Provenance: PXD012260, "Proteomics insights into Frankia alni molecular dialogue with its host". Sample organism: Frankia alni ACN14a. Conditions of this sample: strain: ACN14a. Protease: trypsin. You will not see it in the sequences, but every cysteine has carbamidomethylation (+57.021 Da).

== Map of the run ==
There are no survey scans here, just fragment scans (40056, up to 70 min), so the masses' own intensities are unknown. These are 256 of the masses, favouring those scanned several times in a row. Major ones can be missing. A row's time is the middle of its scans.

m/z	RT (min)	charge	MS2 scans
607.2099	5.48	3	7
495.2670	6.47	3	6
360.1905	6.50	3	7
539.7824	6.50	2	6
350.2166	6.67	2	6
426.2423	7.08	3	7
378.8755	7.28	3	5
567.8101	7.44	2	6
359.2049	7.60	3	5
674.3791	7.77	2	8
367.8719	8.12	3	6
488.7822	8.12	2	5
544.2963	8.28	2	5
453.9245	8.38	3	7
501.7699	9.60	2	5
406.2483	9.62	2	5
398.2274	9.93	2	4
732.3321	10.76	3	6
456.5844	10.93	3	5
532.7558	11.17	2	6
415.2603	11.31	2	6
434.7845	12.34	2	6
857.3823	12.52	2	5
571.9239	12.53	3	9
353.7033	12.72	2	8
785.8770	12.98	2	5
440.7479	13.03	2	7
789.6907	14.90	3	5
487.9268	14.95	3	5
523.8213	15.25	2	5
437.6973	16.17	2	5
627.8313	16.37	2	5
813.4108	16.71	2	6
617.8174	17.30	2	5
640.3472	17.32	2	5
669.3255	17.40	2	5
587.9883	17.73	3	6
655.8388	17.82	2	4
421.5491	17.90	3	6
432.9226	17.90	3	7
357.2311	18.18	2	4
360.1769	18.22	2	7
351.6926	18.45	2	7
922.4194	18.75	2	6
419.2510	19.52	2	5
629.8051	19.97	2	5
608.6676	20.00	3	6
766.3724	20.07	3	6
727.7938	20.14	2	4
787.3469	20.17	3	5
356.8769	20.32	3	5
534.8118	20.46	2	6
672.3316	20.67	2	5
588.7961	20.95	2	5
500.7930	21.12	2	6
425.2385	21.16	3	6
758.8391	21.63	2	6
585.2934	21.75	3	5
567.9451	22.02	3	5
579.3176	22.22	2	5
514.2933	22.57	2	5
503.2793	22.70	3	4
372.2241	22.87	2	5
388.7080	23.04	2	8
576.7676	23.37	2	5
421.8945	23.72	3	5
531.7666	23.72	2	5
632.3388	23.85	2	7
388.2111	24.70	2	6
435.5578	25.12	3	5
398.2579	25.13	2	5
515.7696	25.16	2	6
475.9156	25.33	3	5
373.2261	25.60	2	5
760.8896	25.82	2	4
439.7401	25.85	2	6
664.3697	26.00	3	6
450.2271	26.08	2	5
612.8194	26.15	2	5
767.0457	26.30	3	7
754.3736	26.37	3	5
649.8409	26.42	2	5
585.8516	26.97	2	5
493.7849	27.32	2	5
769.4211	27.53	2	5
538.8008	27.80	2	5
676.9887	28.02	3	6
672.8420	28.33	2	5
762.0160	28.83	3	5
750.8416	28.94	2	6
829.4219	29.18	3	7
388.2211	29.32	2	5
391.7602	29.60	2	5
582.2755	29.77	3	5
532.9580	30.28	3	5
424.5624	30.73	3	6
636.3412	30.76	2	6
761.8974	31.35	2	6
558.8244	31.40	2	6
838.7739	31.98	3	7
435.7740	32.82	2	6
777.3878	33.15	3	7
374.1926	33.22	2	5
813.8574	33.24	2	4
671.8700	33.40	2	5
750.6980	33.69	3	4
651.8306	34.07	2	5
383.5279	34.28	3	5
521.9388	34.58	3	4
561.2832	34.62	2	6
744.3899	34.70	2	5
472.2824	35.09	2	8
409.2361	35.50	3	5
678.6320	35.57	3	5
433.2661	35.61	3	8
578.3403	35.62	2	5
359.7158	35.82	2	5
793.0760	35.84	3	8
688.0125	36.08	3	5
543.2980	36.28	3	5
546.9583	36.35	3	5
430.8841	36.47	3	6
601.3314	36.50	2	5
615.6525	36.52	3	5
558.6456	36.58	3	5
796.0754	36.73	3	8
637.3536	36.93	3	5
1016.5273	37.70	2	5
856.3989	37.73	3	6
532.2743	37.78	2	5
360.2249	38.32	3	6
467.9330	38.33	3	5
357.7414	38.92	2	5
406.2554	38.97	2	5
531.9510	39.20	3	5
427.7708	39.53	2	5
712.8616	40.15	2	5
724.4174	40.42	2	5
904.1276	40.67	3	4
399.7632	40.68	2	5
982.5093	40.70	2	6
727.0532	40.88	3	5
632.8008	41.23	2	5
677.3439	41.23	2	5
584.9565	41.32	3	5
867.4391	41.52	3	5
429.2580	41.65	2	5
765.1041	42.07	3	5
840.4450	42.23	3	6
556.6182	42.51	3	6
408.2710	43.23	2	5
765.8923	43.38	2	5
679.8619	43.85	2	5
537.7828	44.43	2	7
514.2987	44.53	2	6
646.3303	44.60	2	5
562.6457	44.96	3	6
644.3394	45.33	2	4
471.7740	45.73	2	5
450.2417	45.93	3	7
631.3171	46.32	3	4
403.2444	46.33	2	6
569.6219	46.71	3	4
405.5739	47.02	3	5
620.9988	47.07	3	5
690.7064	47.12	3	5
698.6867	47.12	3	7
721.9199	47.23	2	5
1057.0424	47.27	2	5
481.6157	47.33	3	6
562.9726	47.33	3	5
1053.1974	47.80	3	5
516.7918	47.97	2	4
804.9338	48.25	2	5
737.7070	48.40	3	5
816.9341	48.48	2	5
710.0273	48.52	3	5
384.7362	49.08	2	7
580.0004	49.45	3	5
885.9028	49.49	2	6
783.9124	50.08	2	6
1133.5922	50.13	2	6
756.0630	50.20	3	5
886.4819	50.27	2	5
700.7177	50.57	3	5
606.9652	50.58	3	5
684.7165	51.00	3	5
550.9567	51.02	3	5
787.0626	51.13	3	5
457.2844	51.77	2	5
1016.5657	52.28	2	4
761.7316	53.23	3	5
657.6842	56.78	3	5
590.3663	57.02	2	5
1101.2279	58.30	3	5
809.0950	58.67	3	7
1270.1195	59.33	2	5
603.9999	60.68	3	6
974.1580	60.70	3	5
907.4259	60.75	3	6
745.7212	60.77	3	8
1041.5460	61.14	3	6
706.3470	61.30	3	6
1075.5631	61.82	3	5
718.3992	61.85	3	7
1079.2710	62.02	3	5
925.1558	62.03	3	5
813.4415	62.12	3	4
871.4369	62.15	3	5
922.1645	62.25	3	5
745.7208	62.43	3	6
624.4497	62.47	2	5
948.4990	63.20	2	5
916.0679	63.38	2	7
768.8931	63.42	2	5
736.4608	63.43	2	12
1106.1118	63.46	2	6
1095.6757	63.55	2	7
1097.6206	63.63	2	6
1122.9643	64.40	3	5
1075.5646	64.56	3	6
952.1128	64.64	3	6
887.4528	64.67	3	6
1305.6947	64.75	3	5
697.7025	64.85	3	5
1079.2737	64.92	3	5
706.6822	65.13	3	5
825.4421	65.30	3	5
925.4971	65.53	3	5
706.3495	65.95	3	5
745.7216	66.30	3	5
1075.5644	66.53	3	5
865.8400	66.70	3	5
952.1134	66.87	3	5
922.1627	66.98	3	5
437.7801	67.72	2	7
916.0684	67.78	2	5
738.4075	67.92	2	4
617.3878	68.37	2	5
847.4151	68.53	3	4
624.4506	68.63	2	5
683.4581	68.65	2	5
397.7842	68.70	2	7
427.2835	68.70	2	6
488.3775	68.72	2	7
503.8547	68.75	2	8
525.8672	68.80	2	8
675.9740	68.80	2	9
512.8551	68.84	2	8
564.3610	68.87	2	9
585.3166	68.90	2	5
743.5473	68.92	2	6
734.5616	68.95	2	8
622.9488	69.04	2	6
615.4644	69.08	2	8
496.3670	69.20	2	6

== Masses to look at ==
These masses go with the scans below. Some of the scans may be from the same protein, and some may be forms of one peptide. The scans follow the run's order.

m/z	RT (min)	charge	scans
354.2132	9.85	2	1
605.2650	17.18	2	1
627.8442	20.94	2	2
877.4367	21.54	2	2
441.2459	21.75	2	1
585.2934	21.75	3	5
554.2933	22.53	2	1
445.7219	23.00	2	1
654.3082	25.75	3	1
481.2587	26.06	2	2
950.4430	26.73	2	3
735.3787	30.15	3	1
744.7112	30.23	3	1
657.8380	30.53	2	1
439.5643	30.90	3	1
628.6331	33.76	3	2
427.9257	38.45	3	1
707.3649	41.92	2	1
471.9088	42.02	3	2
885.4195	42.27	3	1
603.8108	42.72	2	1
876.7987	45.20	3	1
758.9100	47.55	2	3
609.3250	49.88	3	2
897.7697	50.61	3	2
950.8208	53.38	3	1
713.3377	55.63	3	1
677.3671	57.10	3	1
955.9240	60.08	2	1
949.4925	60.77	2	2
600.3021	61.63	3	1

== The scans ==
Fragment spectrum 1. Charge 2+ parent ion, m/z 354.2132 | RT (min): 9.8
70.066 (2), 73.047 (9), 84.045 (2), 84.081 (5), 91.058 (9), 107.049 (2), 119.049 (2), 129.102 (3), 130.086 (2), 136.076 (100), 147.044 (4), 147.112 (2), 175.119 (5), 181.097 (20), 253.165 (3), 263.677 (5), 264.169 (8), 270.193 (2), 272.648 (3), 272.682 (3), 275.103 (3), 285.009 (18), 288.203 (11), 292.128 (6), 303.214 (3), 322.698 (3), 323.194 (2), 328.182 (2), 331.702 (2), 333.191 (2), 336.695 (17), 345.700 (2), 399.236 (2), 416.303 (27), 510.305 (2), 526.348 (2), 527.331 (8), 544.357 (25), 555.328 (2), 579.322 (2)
What each peak is: -
Sequences that fit: no confident match

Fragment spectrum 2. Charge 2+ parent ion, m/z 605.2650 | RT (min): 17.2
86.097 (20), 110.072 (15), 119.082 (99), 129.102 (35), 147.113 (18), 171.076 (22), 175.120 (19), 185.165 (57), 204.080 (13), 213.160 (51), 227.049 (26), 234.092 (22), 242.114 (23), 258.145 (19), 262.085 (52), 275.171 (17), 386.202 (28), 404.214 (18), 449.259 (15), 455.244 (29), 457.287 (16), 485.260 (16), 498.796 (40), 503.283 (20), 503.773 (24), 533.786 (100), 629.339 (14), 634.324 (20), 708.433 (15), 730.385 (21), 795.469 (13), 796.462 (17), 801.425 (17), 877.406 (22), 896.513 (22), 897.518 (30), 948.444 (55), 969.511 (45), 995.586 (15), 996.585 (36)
What each peak is: 147.113 y(1) +K | 275.171 y(2) +Q | 404.214 y(3) +E | 503.283 y(4) +V | 634.324 y(5) +M | 877.406 y(7) +NE | 948.444 y(8) +A | 262.085 b(2) +TC | 129.102 y(1)-H2O | 258.145 y(2)-NH3 | 386.202 y(3)-H2O | 234.092 a(2)
Sequences that fit:
1) TCANEMVEQK (prob. 99%)

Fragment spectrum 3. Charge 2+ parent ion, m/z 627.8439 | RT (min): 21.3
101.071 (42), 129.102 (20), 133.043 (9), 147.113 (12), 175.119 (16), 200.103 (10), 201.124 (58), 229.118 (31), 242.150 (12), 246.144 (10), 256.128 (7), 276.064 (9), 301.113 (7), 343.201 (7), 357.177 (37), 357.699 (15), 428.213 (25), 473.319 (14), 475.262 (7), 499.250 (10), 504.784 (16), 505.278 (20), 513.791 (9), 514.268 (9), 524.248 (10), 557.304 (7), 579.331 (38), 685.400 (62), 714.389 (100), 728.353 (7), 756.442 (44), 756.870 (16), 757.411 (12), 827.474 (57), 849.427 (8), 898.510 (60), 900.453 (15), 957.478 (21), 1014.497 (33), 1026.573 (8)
What each peak is: 147.113 y(1) +K | 473.319 y(4) +RVA | 685.400 y(6) +PD | 343.201 y(6)^2 | 756.442 y(7) +A | 827.474 y(8) +A | 898.510 y(9) +A | 1026.573 y(10) +Q | 513.791 y(10)^2 | 229.118 b(2) +DL | 357.177 b(3) +Q | 428.213 b(4) +A | 499.250 b(5) +A | 129.102 y(1)-H2O | 504.784 y(10)-H2O^2 | 505.278 y(10)-NH3^2 | 201.124 a(2) | 200.103 QA internal | 101.071 imm(Q)
Sequences that fit:
1) DLQAAAPDRVAK (prob. 99%)
Probable co-eluting peptide: AGLGGGEPAATGAAR (2+), giving 175.119 y(1) | 242.150 b(3) | 475.262 y(5) | 714.389 y(8) | 900.453 y(10) | 957.478 y(11) | 1014.497 y(12)

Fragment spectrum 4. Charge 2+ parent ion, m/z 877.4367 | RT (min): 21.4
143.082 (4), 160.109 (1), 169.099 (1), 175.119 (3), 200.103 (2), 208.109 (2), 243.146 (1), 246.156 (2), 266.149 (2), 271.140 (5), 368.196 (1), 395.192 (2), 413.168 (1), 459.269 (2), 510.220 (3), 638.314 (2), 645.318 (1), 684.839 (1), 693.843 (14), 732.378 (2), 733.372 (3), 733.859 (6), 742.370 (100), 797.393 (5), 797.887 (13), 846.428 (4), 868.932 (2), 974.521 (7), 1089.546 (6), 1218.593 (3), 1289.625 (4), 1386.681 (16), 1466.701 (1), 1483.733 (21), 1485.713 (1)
What each peak is: 175.119 y(1) +R | 246.156 y(2) +A | 459.269 y(4) +NV | 732.378 y(6) +CL | 846.428 y(7) +N | 974.521 y(8) +K | 1089.546 y(9) +D | 1218.593 y(10) +E | 1289.625 y(11) +A | 645.318 y(11)^2 | 1386.681 y(12) +P | 693.843 y(12)^2 | 1483.733 y(13) +P | 742.370 y(13)^2 | 143.082 b(2) +AA | 271.140 b(3) +Q | 368.196 b(4) +P | 684.839 y(12)-H2O^2 | 1466.701 y(13)-NH3 | 733.372 y(13)-H2O^2 | 733.859 y(13)-NH3^2 | 797.393 y(14)-H2O^2 | 797.887 y(14)-NH3^2 | 243.146 a(3) | 169.099 PA internal | 200.103 AQ internal | 266.149 PPA internal | 395.192 PPAE internal | 413.168 PAED internal | 510.220 PPAED internal | 638.314 PPAEDK internal
Sequences that fit:
1) AAQPPAEDKNCLNVAR (prob. 99%)

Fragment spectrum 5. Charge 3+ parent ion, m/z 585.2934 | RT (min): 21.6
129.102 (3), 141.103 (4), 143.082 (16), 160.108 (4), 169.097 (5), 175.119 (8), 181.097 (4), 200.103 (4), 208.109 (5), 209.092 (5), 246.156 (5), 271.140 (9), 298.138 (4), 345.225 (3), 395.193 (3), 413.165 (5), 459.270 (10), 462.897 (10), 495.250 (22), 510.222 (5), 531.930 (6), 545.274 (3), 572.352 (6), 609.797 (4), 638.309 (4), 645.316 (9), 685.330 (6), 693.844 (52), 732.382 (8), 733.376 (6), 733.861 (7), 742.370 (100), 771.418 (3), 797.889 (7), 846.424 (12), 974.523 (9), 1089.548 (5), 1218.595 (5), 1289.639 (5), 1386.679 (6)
Same neutral mass as scan 4, at another charge and at about the same time. The peaks in common include that scan's y(8), y(9), y(10), y(11), y(11)^2, y(12), y(12)^2 and y(13)^2.
What each peak is: 175.119 y(1) +R | 246.156 y(2) +A | 345.225 y(3) +V | 459.270 y(4) +N | 572.352 y(5) +L | 732.382 y(6) +C | 846.424 y(7) +N | 974.523 y(8) +K | 1089.548 y(9) +D | 545.274 y(9)^2 | 1218.595 y(10) +E | 609.797 y(10)^2 | 1289.639 y(11) +A | 645.316 y(11)^2 | 1386.679 y(12) +P | 693.844 y(12)^2 | 742.370 y(13)^2 +P | 495.250 y(13)^3 | 143.082 b(2) +AA | 271.140 b(3) +Q | 685.330 y(12)-NH3^2 | 733.861 y(13)-NH3^2 | 797.889 y(14)-NH3^2 | 141.103 PA-CO internal | 169.097 PA internal | 200.103 AQ internal | 298.138 PAE internal | 395.193 PPAE internal | 413.165 PAED internal | 510.222 PPAED internal
Sequences that fit:
1) AAQPPAEDKNCLNVAR (prob. 99%)

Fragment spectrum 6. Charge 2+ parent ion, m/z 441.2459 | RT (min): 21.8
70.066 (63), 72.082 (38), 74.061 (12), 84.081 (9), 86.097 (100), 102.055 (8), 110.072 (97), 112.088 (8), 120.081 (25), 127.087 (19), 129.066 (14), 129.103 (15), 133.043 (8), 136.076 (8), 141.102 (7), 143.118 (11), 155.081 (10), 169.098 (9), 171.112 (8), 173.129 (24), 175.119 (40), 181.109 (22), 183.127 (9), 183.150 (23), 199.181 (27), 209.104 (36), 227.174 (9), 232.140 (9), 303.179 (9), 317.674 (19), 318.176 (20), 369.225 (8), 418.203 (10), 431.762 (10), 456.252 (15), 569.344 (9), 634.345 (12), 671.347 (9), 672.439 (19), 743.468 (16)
What each peak is: 175.119 y(1) +R | 369.225 y(3) +PP | 456.252 y(4) +S | 569.344 y(5) +L | 155.081 b(2) +GP | 127.087 a(2) | 70.066 imm(P) | 74.061 imm(T) | 86.097 imm(L/I) | 112.088 imm(R-NH3)
Sequences that fit:
1) GPGTLSPPR (prob. 99%)

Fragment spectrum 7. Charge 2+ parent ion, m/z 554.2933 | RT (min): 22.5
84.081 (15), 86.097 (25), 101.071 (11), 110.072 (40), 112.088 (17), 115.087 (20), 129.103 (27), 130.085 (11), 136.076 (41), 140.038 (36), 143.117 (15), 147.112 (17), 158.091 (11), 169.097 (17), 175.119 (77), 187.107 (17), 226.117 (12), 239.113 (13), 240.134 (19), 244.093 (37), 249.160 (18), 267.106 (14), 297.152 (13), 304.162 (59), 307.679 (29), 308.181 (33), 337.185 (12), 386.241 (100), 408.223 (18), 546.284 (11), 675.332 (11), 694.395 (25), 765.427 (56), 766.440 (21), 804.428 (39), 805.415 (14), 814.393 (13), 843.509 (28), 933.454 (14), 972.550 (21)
What each peak is: 175.119 y(1) +R | 694.395 y(5) | 765.427 y(6) +A | 244.093 b(3) +GDA | 158.091 y(1)-NH3 | 84.081 imm(K-NH3) | 86.097 imm(L/I) | 112.088 imm(R-NH3) | 136.076 imm(Y)
Sequences that fit:
1) GDAVAYDLKR (prob. 85%)
2) YLRELEER (prob. 10%)
Different peptides fit this precursor.

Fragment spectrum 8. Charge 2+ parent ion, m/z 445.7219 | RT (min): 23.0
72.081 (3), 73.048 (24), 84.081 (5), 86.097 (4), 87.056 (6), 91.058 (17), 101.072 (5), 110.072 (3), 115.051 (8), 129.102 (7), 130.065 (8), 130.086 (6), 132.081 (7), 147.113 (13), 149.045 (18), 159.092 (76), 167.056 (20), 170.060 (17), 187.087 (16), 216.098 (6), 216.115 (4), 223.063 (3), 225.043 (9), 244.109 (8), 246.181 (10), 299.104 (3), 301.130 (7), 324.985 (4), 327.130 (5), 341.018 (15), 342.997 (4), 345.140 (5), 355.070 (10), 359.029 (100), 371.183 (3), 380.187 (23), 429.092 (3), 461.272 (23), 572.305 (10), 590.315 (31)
What each peak is: 147.113 y(1) +K | 246.181 y(2) +V | 461.272 y(4) +SQ | 590.315 y(5) +E | 115.051 b(2) +GG | 301.130 b(3) +W | 129.102 y(1)-H2O | 130.086 y(1)-NH3 | 572.305 y(5)-H2O | 380.187 y(6)-NH3^2 | 87.056 a(2) | 327.130 ESQ-H2O internal | 345.140 ESQ internal | 72.081 imm(V) | 84.081 imm(K-NH3) | 101.072 imm(Q) | 159.092 imm(W)
Sequences that fit:
1) GGWESQVK (prob. 99%)

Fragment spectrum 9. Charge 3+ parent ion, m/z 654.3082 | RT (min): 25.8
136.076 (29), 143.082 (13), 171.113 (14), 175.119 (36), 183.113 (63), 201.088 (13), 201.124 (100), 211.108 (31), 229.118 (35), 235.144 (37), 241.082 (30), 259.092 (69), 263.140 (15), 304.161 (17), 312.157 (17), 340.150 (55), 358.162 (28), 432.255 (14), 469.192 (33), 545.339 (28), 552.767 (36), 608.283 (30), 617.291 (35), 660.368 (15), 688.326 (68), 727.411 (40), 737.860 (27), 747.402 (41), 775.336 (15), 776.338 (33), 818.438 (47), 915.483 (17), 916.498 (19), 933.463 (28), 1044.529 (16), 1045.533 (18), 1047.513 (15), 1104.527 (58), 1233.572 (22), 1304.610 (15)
What each peak is: -
Sequences that fit: no peptide assigned

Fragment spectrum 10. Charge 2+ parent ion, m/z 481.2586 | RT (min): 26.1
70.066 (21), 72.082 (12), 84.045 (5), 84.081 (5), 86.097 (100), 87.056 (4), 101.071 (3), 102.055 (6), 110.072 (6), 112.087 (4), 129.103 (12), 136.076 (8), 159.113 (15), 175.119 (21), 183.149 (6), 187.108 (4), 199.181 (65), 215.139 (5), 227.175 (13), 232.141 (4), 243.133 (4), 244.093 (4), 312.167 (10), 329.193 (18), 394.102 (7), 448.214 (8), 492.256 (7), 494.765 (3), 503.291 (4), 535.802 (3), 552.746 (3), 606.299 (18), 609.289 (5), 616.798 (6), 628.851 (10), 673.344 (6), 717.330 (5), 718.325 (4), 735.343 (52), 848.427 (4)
What each peak is: 175.119 y(1) +R | 232.141 y(2) +G | 329.193 y(3) +P | 492.256 y(4) +Y | 606.299 y(5) +N | 735.343 y(6) +E | 848.427 y(7) +I | 227.175 b(2) +LI | 312.167 y(3)-NH3 | 717.330 y(6)-H2O | 199.181 a(2) | 215.139 IE-CO internal | 243.133 IE internal | 244.093 EN internal | 70.066 imm(P) | 84.045 imm(E-H2O) | 86.097 imm(L/I) | 87.056 imm(N) | 102.055 imm(E) | 112.087 imm(R-NH3) | 136.076 imm(Y)
Sequences that fit:
1) LIENYPGR (prob. 99%)

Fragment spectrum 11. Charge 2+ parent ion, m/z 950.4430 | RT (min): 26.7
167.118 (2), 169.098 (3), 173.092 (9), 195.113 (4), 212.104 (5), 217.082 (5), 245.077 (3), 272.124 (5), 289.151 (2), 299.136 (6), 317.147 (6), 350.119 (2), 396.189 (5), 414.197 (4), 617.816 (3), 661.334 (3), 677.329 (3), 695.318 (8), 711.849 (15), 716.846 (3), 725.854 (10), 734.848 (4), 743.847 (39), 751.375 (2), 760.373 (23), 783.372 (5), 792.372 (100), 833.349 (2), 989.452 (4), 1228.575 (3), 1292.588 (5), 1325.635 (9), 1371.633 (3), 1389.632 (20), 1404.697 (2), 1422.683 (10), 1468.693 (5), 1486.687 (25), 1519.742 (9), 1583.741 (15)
What each peak is: 350.119 y(3) +SED | 833.349 y(8) | 989.452 y(9) +R | 1292.588 y(12) +GM(+15.99)V | 1389.632 y(13) +P | 695.318 y(13)^2 | 1486.687 y(14) +P | 743.847 y(14)^2 | 1583.741 y(15) +P | 792.372 y(15)^2 | 173.092 b(2) +AT | 317.147 b(4) +GS | 414.197 b(5) +P | 245.077 y(2)-H2O | 1228.575 y(12)-CH4SO | 1325.635 y(13)-CH4SO | 1371.633 y(13)-H2O | 1422.683 y(14)-CH4SO | 1468.693 y(14)-H2O | 711.849 y(14)-CH4SO^2 | 734.848 y(14)-H2O^2 | 1519.742 y(15)-CH4SO | 760.373 y(15)-CH4SO^2 | 783.372 y(15)-H2O^2 | 212.104 b(3)-H2O | 299.136 b(4)-H2O | 396.189 b(5)-H2O | 289.151 a(4) | 167.118 PP-CO internal | 195.113 PP internal | 217.082 SE internal
Sequences that fit:
1) ATGSPPPGM(+15.99)VRPEVSASED (prob. 90%)

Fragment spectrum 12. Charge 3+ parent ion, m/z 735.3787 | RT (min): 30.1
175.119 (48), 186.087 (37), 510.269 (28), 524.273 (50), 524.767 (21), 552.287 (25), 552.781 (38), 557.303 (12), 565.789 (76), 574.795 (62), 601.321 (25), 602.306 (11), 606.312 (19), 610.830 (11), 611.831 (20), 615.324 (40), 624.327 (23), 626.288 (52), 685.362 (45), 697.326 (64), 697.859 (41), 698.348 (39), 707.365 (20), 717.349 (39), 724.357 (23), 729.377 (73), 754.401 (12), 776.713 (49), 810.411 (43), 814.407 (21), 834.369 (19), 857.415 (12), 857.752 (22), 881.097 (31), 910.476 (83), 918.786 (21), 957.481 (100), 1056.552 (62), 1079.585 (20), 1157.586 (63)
What each peak is: 175.119 y(1) +R | 626.288 y(6) | 697.326 y(7) +A | 810.411 y(8) +L | 957.481 y(9) +F | 1056.552 y(10) +V | 1157.586 y(11) +T | 557.303 b(5) | 685.362 b(7) +AG | 910.476 b(9) +PQ | 524.273 b(10)^2 +H | 574.795 b(11)^2 +T | 624.327 b(12)^2 +V | 697.859 b(13)^2 +F | 754.401 b(14)^2 +L | 565.789 b(11)-H2O^2 | 615.324 b(12)-H2O^2 | 729.377 prec-H2O^3
Sequences that fit:
1) RAVTEAGPQHTVFLAGSGSYR (prob. 99%)

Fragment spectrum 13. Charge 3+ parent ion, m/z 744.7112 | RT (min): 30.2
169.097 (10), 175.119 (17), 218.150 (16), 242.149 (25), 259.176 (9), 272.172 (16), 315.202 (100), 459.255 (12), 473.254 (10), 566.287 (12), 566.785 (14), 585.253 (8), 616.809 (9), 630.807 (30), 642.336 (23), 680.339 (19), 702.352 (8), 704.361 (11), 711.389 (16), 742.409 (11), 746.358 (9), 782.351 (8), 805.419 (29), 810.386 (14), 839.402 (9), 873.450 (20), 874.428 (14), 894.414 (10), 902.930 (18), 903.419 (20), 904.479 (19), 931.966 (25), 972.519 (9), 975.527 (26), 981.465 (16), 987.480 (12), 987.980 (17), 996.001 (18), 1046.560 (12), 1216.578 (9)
What each peak is: 218.150 y(2) +AK | 315.202 y(3) +P | 742.409 y(7) | 873.450 y(8) +M | 972.519 y(9) +V | 1216.578 y(11) +DE | 931.966 y(17)^2 | 996.001 y(18)^2 +Q | 242.149 b(3) +GAL | 711.389 b(7) | 473.254 b(9)^2 +PH | 566.287 b(11)^2 +AD | 630.807 b(12)^2 +E | 680.339 b(13)^2 +V | 810.386 b(15)^2 +ME | 902.930 b(17)^2 +QG | 987.480 y(18)-NH3^2 | 894.414 b(17)-NH3^2 | 169.097 PA internal | 566.785 b(11)^2 iso1 | 987.980 y(18)-NH3^2 iso1
Sequences that fit:
1) GALQNARPHADEVMEQGLPAK (prob. 99%)
Probable co-eluting peptide: SPEEAAVTAVNTSGR (2+), giving 175.119 y(1) | 585.253 b(6) | 805.419 y(8) | 904.479 y(9) | 975.527 y(10) | 1046.560 y(11)

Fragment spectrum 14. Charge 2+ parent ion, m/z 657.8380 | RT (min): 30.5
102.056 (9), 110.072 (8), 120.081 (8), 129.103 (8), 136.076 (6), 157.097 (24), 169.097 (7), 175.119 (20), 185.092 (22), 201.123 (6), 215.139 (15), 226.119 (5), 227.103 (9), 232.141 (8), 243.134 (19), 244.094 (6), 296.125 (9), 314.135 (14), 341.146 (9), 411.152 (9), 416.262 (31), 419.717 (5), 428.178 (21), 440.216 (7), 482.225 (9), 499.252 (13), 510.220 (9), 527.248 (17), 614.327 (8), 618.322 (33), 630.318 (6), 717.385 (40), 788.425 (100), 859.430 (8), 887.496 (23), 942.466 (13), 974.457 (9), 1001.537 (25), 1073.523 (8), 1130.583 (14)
What each peak is: 175.119 y(1) +R | 416.262 y(4) +GAL | 618.322 y(6) +SD | 717.385 y(7) +V | 788.425 y(8) +A | 887.496 y(9) +V | 1001.537 y(10) +N | 1130.583 y(11) +E | 614.327 y(12)^2 +P | 185.092 b(2) +SP | 314.135 b(3) +E | 428.178 b(4) +N | 527.248 b(5) +V | 296.125 b(3)-H2O | 411.152 b(4)-NH3 | 510.220 b(5)-NH3 | 157.097 a(2) | 499.252 a(5) | 227.103 PE internal | 244.094 EN internal | 341.146 PEN internal | 440.216 PENV internal | 102.056 imm(E)
Sequences that fit:
1) SPENVAVSDGALR (prob. 99%)

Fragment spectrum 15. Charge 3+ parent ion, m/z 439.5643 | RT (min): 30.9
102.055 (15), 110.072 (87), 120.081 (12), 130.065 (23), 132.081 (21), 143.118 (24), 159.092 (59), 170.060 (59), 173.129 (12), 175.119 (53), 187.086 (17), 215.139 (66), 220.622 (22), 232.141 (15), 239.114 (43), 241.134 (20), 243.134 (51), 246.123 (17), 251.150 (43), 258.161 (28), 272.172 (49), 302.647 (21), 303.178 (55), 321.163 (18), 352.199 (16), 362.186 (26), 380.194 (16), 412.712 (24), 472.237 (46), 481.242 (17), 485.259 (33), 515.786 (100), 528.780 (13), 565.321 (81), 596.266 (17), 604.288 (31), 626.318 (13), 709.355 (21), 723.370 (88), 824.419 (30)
What each peak is: 175.119 y(1) +R | 232.141 y(2) +G | 303.178 y(3) +A | 220.622 y(4)^2 +H | 626.318 y(5) +W | 723.370 y(6) +P | 362.186 y(6)^2 | 824.419 y(7) +T | 412.712 y(7)^2 | 481.242 y(8)^2 +H | 321.163 y(8)^3 | 243.134 b(2) +LE | 472.237 y(8)-H2O^2 | 528.780 y(9)-H2O^2 | 215.139 a(2) | 239.114 HT internal | 251.150 LH internal | 352.199 LHT internal | 380.194 ELH internal | 102.055 imm(E) | 110.072 imm(H) | 159.092 imm(W)
Sequences that fit:
1) LELHTPWHAGR (prob. 90%)

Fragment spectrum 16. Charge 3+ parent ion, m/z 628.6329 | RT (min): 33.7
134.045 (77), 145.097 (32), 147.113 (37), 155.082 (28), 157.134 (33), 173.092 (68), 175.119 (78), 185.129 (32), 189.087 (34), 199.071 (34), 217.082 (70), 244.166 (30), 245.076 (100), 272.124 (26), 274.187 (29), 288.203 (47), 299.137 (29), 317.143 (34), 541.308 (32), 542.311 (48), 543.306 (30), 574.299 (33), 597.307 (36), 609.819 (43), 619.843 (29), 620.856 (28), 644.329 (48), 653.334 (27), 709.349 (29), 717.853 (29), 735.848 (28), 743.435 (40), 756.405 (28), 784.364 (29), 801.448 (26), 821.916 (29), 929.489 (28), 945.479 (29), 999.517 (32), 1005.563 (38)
Against scan 11, this peptide measures about 15.99 Da lighter. Shared peaks include scan 11's b(2) and b(4). Shifted by that mass, divided by the ion's charge: that scan's y(14)^2 to 735.848.
What each peak is: 134.045 y(1) +D | 735.848 y(14)^2 | 173.092 b(2) +AT | 317.143 b(4) +GS | 245.076 y(2)-H2O | 155.082 b(2)-H2O | 299.137 b(4)-H2O | 145.097 a(2)
Sequences that fit:
1) ATGSPPPGMVRPEVSASED (prob. 60%)

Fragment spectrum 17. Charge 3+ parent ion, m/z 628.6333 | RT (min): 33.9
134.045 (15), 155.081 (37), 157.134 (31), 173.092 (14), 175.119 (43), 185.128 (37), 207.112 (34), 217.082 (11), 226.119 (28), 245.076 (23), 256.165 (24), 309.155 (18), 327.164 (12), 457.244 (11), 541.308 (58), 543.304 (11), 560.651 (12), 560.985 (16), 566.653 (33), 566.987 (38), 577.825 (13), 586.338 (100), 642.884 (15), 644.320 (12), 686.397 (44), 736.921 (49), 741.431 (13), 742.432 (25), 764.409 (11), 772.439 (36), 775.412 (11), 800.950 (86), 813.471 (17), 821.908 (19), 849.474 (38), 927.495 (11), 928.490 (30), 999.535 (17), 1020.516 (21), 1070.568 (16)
What each peak is: 134.045 y(1) +D | 173.092 b(2) +AT | 245.076 y(2)-H2O | 155.081 b(2)-H2O
Sequences that fit:
1) ATGSPPPGMVRPEVSASED (prob. 60%)

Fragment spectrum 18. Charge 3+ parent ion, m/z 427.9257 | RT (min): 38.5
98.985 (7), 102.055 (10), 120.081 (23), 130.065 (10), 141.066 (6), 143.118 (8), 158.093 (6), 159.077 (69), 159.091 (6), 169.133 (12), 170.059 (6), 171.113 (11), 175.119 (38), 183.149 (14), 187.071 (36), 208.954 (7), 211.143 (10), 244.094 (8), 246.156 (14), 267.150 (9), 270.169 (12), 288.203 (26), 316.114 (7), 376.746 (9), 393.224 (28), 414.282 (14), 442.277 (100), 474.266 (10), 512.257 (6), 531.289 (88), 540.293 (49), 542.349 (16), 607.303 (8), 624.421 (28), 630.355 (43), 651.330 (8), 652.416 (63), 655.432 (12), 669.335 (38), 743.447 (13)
What each peak is: 175.119 y(1) +R | 288.203 y(2) +I | 474.266 y(4) +GE | 531.289 y(5) +G | 630.355 y(6) +V | 743.447 y(7) +L | 442.277 b(4) | 270.169 b(5)^2 +P | 652.416 b(6) +L | 158.093 y(1)-NH3 | 120.081 b(2)-NH3^2 | 414.282 a(4) | 624.421 a(6) | 159.077 GE-CO internal | 183.149 PL-CO internal | 187.071 GE internal | 211.143 PL internal | 244.094 GGE internal | 102.055 imm(E)
Sequences that fit:
1) RVSVPLVGGEIR (prob. 99%)

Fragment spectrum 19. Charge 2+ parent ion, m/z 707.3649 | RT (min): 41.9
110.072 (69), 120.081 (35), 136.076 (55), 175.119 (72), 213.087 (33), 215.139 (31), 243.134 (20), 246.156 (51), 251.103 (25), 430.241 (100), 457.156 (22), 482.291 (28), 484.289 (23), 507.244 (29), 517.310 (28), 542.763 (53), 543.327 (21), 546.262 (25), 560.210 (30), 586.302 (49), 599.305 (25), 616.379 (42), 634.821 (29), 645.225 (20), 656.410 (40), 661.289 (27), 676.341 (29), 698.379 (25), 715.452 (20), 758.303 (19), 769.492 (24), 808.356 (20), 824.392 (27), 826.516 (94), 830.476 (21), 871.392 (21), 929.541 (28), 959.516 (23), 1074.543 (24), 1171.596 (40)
What each peak is: 175.119 y(1) +R | 430.241 y(4) +PTG | 543.327 y(5) +I | 656.410 y(6) +L | 769.492 y(7) +L | 826.516 y(8) +G | 482.291 y(9)^2 +H | 645.225 b(6) | 871.392 b(8) +LL | 251.103 a(2) | 110.072 imm(H) | 136.076 imm(Y)
Sequences that fit:
1) DYDGHGLLIPTGR (prob. 90%)
Probable co-eluting peptide: LEPDEDVVTAAVR (2+), giving 243.134 b(2) | 517.310 y(5) | 616.379 y(6) | 715.452 y(7) | 830.476 y(8) | 959.516 y(9) | 1074.543 y(10) | 1171.596 y(11)

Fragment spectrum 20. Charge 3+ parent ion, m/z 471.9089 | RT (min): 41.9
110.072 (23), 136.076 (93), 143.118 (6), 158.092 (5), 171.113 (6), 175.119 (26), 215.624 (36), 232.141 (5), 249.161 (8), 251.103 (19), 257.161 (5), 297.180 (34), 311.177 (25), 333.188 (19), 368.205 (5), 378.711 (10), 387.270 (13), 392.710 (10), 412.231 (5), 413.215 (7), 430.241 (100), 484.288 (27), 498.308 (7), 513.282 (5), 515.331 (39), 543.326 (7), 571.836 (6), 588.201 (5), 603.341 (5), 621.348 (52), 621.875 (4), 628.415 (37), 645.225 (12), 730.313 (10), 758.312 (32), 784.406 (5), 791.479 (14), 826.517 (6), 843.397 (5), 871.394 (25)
The same neutral mass as scan 19, at another charge and at about the same time. Recurring here: scan 19's b(6), b(8), y(1), y(4), y(5) and y(8).
What each peak is: 175.119 y(1) +R | 232.141 y(2) +G | 333.188 y(3) +T | 430.241 y(4) +P | 215.624 y(4)^2 | 543.326 y(5) +I | 826.517 y(8) +GLL | 588.201 b(5) | 645.225 b(6) +G | 758.312 b(7) +L | 871.394 b(8) +L | 158.092 y(1)-NH3 | 412.231 y(4)-H2O | 413.215 y(4)-NH3 | 251.103 a(2) | 730.313 a(7) | 843.397 a(8) | 143.118 GL-CO internal | 171.113 GL internal | 110.072 imm(H) | 136.076 imm(Y)
Sequences that fit:
1) DYDGHGLLIPTGR (prob. 99%)
Probable co-eluting peptide: VRLDHYLQLVR (3+), giving 387.270 y(3) | 484.288 b(4) | 515.331 y(4) | 621.348 b(5) | 628.415 y(5) | 784.406 b(6) | 791.479 y(6)

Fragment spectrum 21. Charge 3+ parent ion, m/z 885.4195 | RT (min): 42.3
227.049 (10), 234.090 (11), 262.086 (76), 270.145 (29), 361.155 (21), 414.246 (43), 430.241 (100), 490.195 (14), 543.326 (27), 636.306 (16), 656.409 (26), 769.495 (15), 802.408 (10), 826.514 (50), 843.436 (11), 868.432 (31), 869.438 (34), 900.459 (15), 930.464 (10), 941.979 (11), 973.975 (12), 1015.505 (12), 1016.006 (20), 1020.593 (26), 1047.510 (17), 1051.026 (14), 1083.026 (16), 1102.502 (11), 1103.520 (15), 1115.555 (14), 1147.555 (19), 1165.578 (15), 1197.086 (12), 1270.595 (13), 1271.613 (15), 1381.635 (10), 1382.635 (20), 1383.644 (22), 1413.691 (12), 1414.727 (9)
Compared with scan 19, the neutral mass is about 1240.52 Da heavier. The peaks in common include that scan's y(4), y(5), y(6), y(7) and y(8).
What each peak is: 430.241 y(4) | 543.326 y(5) +I | 656.409 y(6) +L | 769.495 y(7) +L | 826.514 y(8) +G | 1020.593 y(10) +GH | 843.436 y(16)^2 | 900.459 y(17)^2 +N | 973.975 y(18)^2 +M(+15.99) | 1047.510 y(19)^2 +F | 1083.026 y(20)^2 +A | 1147.555 y(21)^2 +E | 1197.086 y(22)^2 +V | 262.086 b(2) +TC | 361.155 b(3) +V | 490.195 b(4) +E | 941.979 y(18)-CH4SO^2 | 1015.505 y(19)-CH4SO^2 | 1051.026 y(20)-CH4SO^2 | 1115.555 y(21)-CH4SO^2 | 234.090 a(2) | 1016.006 y(19)-CH4SO^2 iso1
Sequences that fit:
1) TCVEAFM(+15.99)NSGKDYDGHGLLIPTGR (prob. 99%)
Probable co-eluting peptide: WRPELADPAETDPAGDGATATDPAAR (3+), giving 414.246 y(4) | 802.408 y(8) | 868.432 b(7) | 930.464 y(10) | 1381.635 b(12)

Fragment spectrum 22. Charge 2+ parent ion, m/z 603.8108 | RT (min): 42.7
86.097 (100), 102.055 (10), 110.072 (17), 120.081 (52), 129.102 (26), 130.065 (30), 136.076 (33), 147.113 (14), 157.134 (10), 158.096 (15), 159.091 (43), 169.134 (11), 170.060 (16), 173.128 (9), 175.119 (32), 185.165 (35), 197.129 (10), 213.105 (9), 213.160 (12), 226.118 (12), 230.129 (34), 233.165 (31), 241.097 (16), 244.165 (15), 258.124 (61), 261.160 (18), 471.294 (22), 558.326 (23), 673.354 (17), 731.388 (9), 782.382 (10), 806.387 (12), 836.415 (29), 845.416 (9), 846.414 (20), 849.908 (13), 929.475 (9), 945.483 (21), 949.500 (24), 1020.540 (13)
What each peak is: 147.113 y(1) +K | 471.294 y(4) +PQV | 558.326 y(5) +S | 673.354 y(6) +D | 836.415 y(7) +Y | 949.500 y(8) +I | 1020.540 y(9) +A | 258.124 b(2) +WA | 129.102 y(1)-H2O | 230.129 a(2) | 226.118 PQ internal | 86.097 imm(L/I) | 136.076 imm(Y) | 159.091 imm(W)
Sequences that fit:
1) WAIYDSPQVK (prob. 99%)

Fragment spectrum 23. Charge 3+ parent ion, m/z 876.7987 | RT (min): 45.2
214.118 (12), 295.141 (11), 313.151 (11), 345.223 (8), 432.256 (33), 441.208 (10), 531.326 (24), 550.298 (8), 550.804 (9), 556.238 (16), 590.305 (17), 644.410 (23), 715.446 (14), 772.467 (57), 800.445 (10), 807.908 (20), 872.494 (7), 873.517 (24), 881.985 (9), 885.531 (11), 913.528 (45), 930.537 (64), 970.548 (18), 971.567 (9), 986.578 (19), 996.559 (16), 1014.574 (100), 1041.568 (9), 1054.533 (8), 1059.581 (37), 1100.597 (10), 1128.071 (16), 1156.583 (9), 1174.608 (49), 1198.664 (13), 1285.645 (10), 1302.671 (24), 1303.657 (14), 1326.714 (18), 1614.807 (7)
What each peak is: 345.223 y(3) +AVR | 432.256 y(4) +S | 531.326 y(5) +V | 644.410 y(6) +L | 715.446 y(7) +A | 772.467 y(8) +G | 873.517 y(9) +T | 930.537 y(10) +G | 1059.581 y(11) +E | 1174.608 y(12) +D | 1302.671 y(13) +Q | 1614.807 y(16) +PSQ | 807.908 y(16)^2 | 214.118 b(3) +AAA | 590.305 b(6) +YGR | 800.445 b(8) +PL | 913.528 b(9) +L | 1014.574 b(10) +T | 1198.664 b(12) +PS | 1326.714 b(13) +Q | 1041.568 y(11)-H2O | 1285.645 y(13)-NH3 | 996.559 b(10)-H2O | 885.531 a(9) | 986.578 a(10) | 295.141 PSQ-H2O internal | 313.151 PSQ internal | 441.208 PSQQ internal | 556.238 PSQQD internal
Sequences that fit:
1) AAAYGRPLLTPSQQDEGTGALVSAVR (prob. 99%)

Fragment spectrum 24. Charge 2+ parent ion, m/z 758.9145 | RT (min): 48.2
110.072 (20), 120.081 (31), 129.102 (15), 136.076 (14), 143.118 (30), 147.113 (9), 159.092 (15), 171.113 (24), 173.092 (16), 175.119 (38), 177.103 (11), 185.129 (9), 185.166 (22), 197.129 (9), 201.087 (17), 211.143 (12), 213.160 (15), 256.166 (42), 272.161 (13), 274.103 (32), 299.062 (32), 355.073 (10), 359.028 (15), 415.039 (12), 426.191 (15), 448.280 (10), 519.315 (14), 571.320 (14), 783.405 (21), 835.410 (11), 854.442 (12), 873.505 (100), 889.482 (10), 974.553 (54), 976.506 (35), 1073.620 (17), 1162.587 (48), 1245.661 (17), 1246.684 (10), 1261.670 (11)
What each peak is: 147.113 y(1) +K | 448.280 y(4) +STL | 519.315 y(5) +A | 873.505 y(9) | 974.553 y(10) +T | 1073.620 y(11) +V | 1245.661 y(13) +GD | 171.113 b(2) +GL | 272.161 b(3) +T | 129.102 y(1)-H2O | 143.118 a(2) | 274.103 TGD internal
Sequences that fit:
1) GLTGDVTPASVASTLK (prob. 99%)

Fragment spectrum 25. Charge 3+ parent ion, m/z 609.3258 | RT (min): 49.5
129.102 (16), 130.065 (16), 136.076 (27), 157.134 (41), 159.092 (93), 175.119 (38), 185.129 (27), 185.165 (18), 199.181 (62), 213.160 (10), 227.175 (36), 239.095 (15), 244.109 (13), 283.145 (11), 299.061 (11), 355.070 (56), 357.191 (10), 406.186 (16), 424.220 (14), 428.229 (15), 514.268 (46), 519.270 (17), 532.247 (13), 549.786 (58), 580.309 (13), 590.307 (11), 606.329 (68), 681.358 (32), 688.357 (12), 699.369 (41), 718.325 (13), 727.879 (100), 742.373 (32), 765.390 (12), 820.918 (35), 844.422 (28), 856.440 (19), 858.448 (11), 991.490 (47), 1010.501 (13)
What each peak is: 175.119 y(1) +R | 514.268 y(9)^2 | 549.786 y(10)^2 +A | 606.329 y(11)^2 +L | 699.369 y(12)^2 +W | 727.879 y(13)^2 +G | 820.918 y(14)^2 +W | 856.440 y(15)^2 +A | 185.129 b(2) +LA | 428.229 b(4) +WG | 1010.501 y(9)-NH3 | 157.134 a(2) | 244.109 WG internal | 357.191 GWL internal | 159.092 imm(W)
Sequences that fit:
1) LAWGWLAPASRPQSER with an M+1 precursor (prob. 99%)

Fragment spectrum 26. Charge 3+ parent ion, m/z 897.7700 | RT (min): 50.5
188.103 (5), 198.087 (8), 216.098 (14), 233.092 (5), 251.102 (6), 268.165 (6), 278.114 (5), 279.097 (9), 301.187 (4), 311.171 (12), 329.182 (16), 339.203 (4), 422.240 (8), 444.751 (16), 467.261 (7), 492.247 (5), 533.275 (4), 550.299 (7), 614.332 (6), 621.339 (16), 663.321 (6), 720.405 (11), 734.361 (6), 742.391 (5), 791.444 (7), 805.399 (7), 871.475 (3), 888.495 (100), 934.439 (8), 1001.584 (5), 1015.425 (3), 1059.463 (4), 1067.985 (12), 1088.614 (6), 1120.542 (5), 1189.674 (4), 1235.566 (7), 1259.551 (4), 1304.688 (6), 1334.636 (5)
What each peak is: 422.240 y(3) +FQK | 550.299 y(4) +Q | 621.339 y(5) +A | 311.171 y(5)^2 | 720.405 y(6) +V | 791.444 y(7) +A | 888.495 y(8) +P | 444.751 y(8)^2 | 1001.584 y(9) +I | 1088.614 y(10) +S | 1189.674 y(11) +T | 1304.688 y(12) +D | 216.098 b(2) +NT | 329.182 b(3) +I | 492.247 b(4) +Y | 1259.551 b(12) | 533.275 y(4)-NH3 | 871.475 y(8)-NH3 | 198.087 b(2)-H2O | 188.103 a(2) | 301.187 a(3) | 233.092 YS-H2O internal | 251.102 YS internal | 268.165 PAV internal | 278.114 NY internal | 339.203 PAVA internal | 467.261 PAVAQ internal | 614.332 PAVAQF internal
Sequences that fit:
1) NTIYSTSGSANYQDTSIPAVAQFQK (prob. 99%)
Probable co-eluting peptide: YDYNPYGSMHQVDSVEAAWNTSR (3+), giving 279.097 b(2) | 663.321 y(5) | 734.361 y(6) | 805.399 y(7) | 934.439 y(8) | 1120.542 y(10) | 1235.566 y(11) | 1334.636 y(12)

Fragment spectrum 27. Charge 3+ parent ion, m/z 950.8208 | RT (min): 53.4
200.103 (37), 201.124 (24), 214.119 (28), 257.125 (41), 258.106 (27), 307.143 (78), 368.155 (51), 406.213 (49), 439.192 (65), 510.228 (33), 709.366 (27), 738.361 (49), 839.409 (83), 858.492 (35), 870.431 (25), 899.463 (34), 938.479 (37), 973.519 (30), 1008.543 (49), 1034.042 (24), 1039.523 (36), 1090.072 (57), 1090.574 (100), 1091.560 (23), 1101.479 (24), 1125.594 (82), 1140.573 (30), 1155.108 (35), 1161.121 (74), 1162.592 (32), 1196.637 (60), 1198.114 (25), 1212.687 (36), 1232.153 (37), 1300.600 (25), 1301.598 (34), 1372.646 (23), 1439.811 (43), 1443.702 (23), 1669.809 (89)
What each peak is: 307.143 y(2) +CK | 406.213 y(3) +V | 1212.687 y(11) | 1439.811 y(14) +GGI | 858.492 y(16)^2 +YL | 1008.543 y(19)^2 +AND | 1090.072 y(20)^2 +Y | 1125.594 y(21)^2 +A | 1161.121 y(22)^2 +A | 1196.637 y(23)^2 +A | 1232.153 y(24)^2 +A | 258.106 b(3) +EGA | 368.155 b(4)-H2O | 439.192 b(5)-H2O | 510.228 b(6)-H2O | 200.103 AQ internal | 214.119 AAA internal | 257.125 GAQ internal | 1090.574 y(20)^2 iso1
Sequences that fit:
1) EGAQAAAAYANDYLGGIGGRPVQLVVCK with an M+2 precursor (prob. 90%)

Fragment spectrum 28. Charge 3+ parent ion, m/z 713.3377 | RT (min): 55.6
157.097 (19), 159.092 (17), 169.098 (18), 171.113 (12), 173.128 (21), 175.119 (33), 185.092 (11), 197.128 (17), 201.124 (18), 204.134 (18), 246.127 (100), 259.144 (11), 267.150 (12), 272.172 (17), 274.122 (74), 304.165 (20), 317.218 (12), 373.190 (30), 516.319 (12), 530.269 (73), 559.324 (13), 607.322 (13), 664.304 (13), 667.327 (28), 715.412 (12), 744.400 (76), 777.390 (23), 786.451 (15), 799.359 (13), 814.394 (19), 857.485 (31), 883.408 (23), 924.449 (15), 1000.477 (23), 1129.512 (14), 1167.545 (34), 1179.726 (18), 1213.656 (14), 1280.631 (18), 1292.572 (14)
What each peak is: 175.119 y(1) +R | 530.269 y(6) | 667.327 y(7) +H | 814.394 y(8) +F | 1000.477 y(9) +W | 1129.512 y(10) +E | 1292.572 y(11) +Y | 799.359 y(14)^2 +TGF | 883.408 y(16)^2 +PA | 274.122 b(2) +CL | 373.190 b(3) +V | 246.127 a(2) | 169.098 PA internal | 197.128 VP internal | 159.092 imm(W)
Sequences that fit:
1) CLVPATGFYEWFHPGGGSR (prob. 99%)

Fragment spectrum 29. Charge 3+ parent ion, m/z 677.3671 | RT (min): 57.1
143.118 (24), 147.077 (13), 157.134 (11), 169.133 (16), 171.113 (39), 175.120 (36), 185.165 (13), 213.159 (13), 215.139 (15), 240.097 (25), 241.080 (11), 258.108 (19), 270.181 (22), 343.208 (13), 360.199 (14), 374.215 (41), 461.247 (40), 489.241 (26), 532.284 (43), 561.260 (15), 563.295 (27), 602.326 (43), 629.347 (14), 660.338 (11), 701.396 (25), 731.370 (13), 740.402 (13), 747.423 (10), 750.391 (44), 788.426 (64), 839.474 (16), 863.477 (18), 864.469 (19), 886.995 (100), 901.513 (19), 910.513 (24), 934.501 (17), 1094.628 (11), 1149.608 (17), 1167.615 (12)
What each peak is: 175.120 y(1) +R | 360.199 y(4) +AGG | 461.247 y(5) +T | 532.284 y(6) +A | 750.391 y(8) +AF | 863.477 y(9) +L | 886.995 y(17)^2 | 258.108 b(2) +EQ | 1167.615 b(10) | 240.097 b(2)-H2O | 241.080 b(2)-NH3 | 1149.608 b(10)-H2O
Sequences that fit:
1) EQPLFRDPLALAFATAGGR (prob. 90%)

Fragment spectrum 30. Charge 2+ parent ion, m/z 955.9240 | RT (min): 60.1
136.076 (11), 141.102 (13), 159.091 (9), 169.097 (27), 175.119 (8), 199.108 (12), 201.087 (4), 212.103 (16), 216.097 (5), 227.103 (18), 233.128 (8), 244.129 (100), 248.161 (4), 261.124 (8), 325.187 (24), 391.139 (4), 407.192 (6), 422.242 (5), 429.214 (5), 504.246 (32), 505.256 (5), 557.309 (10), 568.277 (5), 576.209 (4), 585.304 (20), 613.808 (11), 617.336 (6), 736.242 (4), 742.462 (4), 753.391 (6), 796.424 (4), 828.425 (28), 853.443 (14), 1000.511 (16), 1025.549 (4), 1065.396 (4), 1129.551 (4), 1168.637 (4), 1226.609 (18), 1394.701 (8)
What each peak is: 244.129 y(3) +PAG | 407.192 y(4) +Y | 504.246 y(5) +P | 617.336 y(6) +L | 828.425 y(8) +PN | 576.209 b(5) | 736.242 b(6) +C | 325.187 PNL internal | 422.242 PNLP internal | 429.214 PYPA internal | 585.304 PNLPY internal | 136.076 imm(Y)
Sequences that fit:
1) DMNTNCFTVPNLPYPAG (prob. 90%)

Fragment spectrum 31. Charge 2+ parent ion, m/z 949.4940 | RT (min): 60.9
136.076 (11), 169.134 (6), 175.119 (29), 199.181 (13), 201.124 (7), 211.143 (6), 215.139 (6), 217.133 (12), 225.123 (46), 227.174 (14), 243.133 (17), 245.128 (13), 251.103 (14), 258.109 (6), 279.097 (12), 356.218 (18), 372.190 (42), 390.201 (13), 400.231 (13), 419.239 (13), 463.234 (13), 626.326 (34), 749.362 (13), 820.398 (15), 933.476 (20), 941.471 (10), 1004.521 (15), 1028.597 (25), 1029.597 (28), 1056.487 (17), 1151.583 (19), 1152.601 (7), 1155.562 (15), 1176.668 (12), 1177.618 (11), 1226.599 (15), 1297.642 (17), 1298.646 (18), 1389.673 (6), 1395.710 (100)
What each peak is: -
Sequences that fit: unknown
Seems to contain ions of: LLELMAAVDDSIPEPQR (2+), giving 175.119 y(1) | 227.174 b(2) | 356.218 b(3) | 400.231 y(3) | 626.326 y(5) | 941.471 y(8) | 1155.562 y(10) | 1226.599 y(11) | 1297.642 y(12)

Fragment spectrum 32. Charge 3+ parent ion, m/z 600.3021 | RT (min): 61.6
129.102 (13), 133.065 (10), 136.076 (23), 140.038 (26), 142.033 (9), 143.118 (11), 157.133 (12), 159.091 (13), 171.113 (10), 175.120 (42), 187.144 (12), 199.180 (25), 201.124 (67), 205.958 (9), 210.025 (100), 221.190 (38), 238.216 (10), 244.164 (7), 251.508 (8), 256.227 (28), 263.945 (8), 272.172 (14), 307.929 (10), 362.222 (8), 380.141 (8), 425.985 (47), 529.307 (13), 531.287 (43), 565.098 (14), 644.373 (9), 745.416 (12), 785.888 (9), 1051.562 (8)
What each peak is: -
Sequences that fit: no reliable match

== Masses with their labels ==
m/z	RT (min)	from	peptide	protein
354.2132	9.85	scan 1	no label	-
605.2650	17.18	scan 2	TCANEMVEQK	Lipoprotein (Q0RTN2)
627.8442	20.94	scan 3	DLQAAAPDRVAK	Leu/Ile/Val/Thr-binding protein putative signal peptide (Q0RQN5)
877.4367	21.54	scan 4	AAQPPAEDKNCLNVAR	Leu/Ile/Val/Thr-binding protein putative signal peptide (Q0RQN5)
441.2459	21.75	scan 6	GPGTLSPPR	FRAAL3718
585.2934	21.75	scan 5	AAQPPAEDKNCLNVAR	Leu/Ile/Val/Thr-binding protein putative signal peptide (Q0RQN5)
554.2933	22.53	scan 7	GDAVAYDLKR	Haloacid dehalogenase (Q0RB66)
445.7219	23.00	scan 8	GGWESQVK	Leu/Ile/Val/Thr-binding protein putative signal peptide (Q0RQN5)
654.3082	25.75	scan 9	no label	-
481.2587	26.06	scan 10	LIENYPGR	Haloacid dehalogenase (Q0RB66)
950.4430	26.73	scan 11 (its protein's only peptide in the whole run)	ATGSPPPGM(+15.99)VRPEVSASED	DUF4235 domain-containing protein (Q0RP07) (rests on one peptide)
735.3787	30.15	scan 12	RAVTEAGPQHTVFLAGSGSYR	Glycosyltransferase RgtA/B/C/D-like domain-containing protein (Q0RLW1)
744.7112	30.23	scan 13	GALQNARPHADEVMEQGLPAK	Glycosyltransferase RgtA/B/C/D-like domain-containing protein (Q0RLW1)
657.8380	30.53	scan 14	SPENVAVSDGALR	GH16 domain-containing protein (Q0RCT0)
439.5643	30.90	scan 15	LELHTPWHAGR	Haloacid dehalogenase (Q0RB66)
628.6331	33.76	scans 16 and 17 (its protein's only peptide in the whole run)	ATGSPPPGMVRPEVSASED (uncertain)	DUF4235 domain-containing protein (Q0RP07), if the peptide is right (rests on one peptide)
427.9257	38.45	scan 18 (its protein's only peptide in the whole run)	RVSVPLVGGEIR	FHA domain-containing protein (Q0RQB8) (rests on one peptide)
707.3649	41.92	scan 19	DYDGHGLLIPTGR	Leu/Ile/Val/Thr-binding protein putative signal peptide (Q0RQN5)
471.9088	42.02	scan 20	DYDGHGLLIPTGR	Leu/Ile/Val/Thr-binding protein putative signal peptide (Q0RQN5)
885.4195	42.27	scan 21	TCVEAFM(+15.99)NSGKDYDGHGLLIPTGR	Leu/Ile/Val/Thr-binding protein putative signal peptide (Q0RQN5)
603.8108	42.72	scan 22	WAIYDSPQVK	GH16 domain-containing protein (Q0RCT0)
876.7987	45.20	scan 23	AAAYGRPLLTPSQQDEGTGALVSAVR	FRAAL3718
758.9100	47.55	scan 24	GLTGDVTPASVASTLK	Lipoprotein (Q0RTN2)
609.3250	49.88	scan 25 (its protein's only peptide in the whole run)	LAWGWLAPASRPQSER with an M+1 precursor	Uncharacterized protein (Q0RH92) (rests on one peptide)
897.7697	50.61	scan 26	NTIYSTSGSANYQDTSIPAVAQFQK	Leu/Ile/Val/Thr-binding protein putative signal peptide (Q0RQN5)
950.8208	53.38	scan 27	EGAQAAAAYANDYLGGIGGRPVQLVVCK with an M+2 precursor	Lipoprotein (Q0RTN2)
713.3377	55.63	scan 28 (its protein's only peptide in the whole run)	CLVPATGFYEWFHPGGGSR	Abasic site processing protein (Q0RP92) (rests on one peptide)
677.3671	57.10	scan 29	EQPLFRDPLALAFATAGGR	FRAAL3718
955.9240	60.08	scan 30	DMNTNCFTVPNLPYPAG	Leu/Ile/Val/Thr-binding protein putative signal peptide (Q0RQN5)
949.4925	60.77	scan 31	no label	-
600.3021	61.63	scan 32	no label	-

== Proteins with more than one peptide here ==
- Scans 2, 24 and 27: 3 peptides of Lipoprotein (FRAAL0391, Q0RTN2). These scans cover residues 21-48, 58-67 and 289-304 of its 361 residues.
- Scans 3, 4, 5, 8, 19, 20, 21, 26 and 30: 7 peptides of Leu/Ile/Val/Thr-binding protein putative signal peptide (FRAAL1482, Q0RQN5). These scans cover residues 307-343, 372-395, 400-415 and 425-449 of its 449 residues.
- Scans 6, 23 and 29: 3 peptides of Putative S-adenosyl-L-methionine-dependent methyltransferase FRAAL3718 (FRAAL3718, Q0RJF1). These scans cover residues 31-58 and 258-283 of its 286 residues.
- Scans 7, 10 and 15: 3 peptides of Haloacid dehalogenase (FRAAL6699, Q0RB66). These scans cover residues 116-134 and 194-203 of its 273 residues.
- Scans 12 and 13: 2 peptides of Glycosyltransferase RgtA/B/C/D-like domain-containing protein (FRAAL2848, Q0RLW1). These scans cover residues 602-622 and 633-653 of its 666 residues.
- Scans 14 and 22: 2 peptides of GH16 domain-containing protein (FRAAL6120, Q0RCT0). These scans cover residues 63-72 and 77-89 of its 267 residues.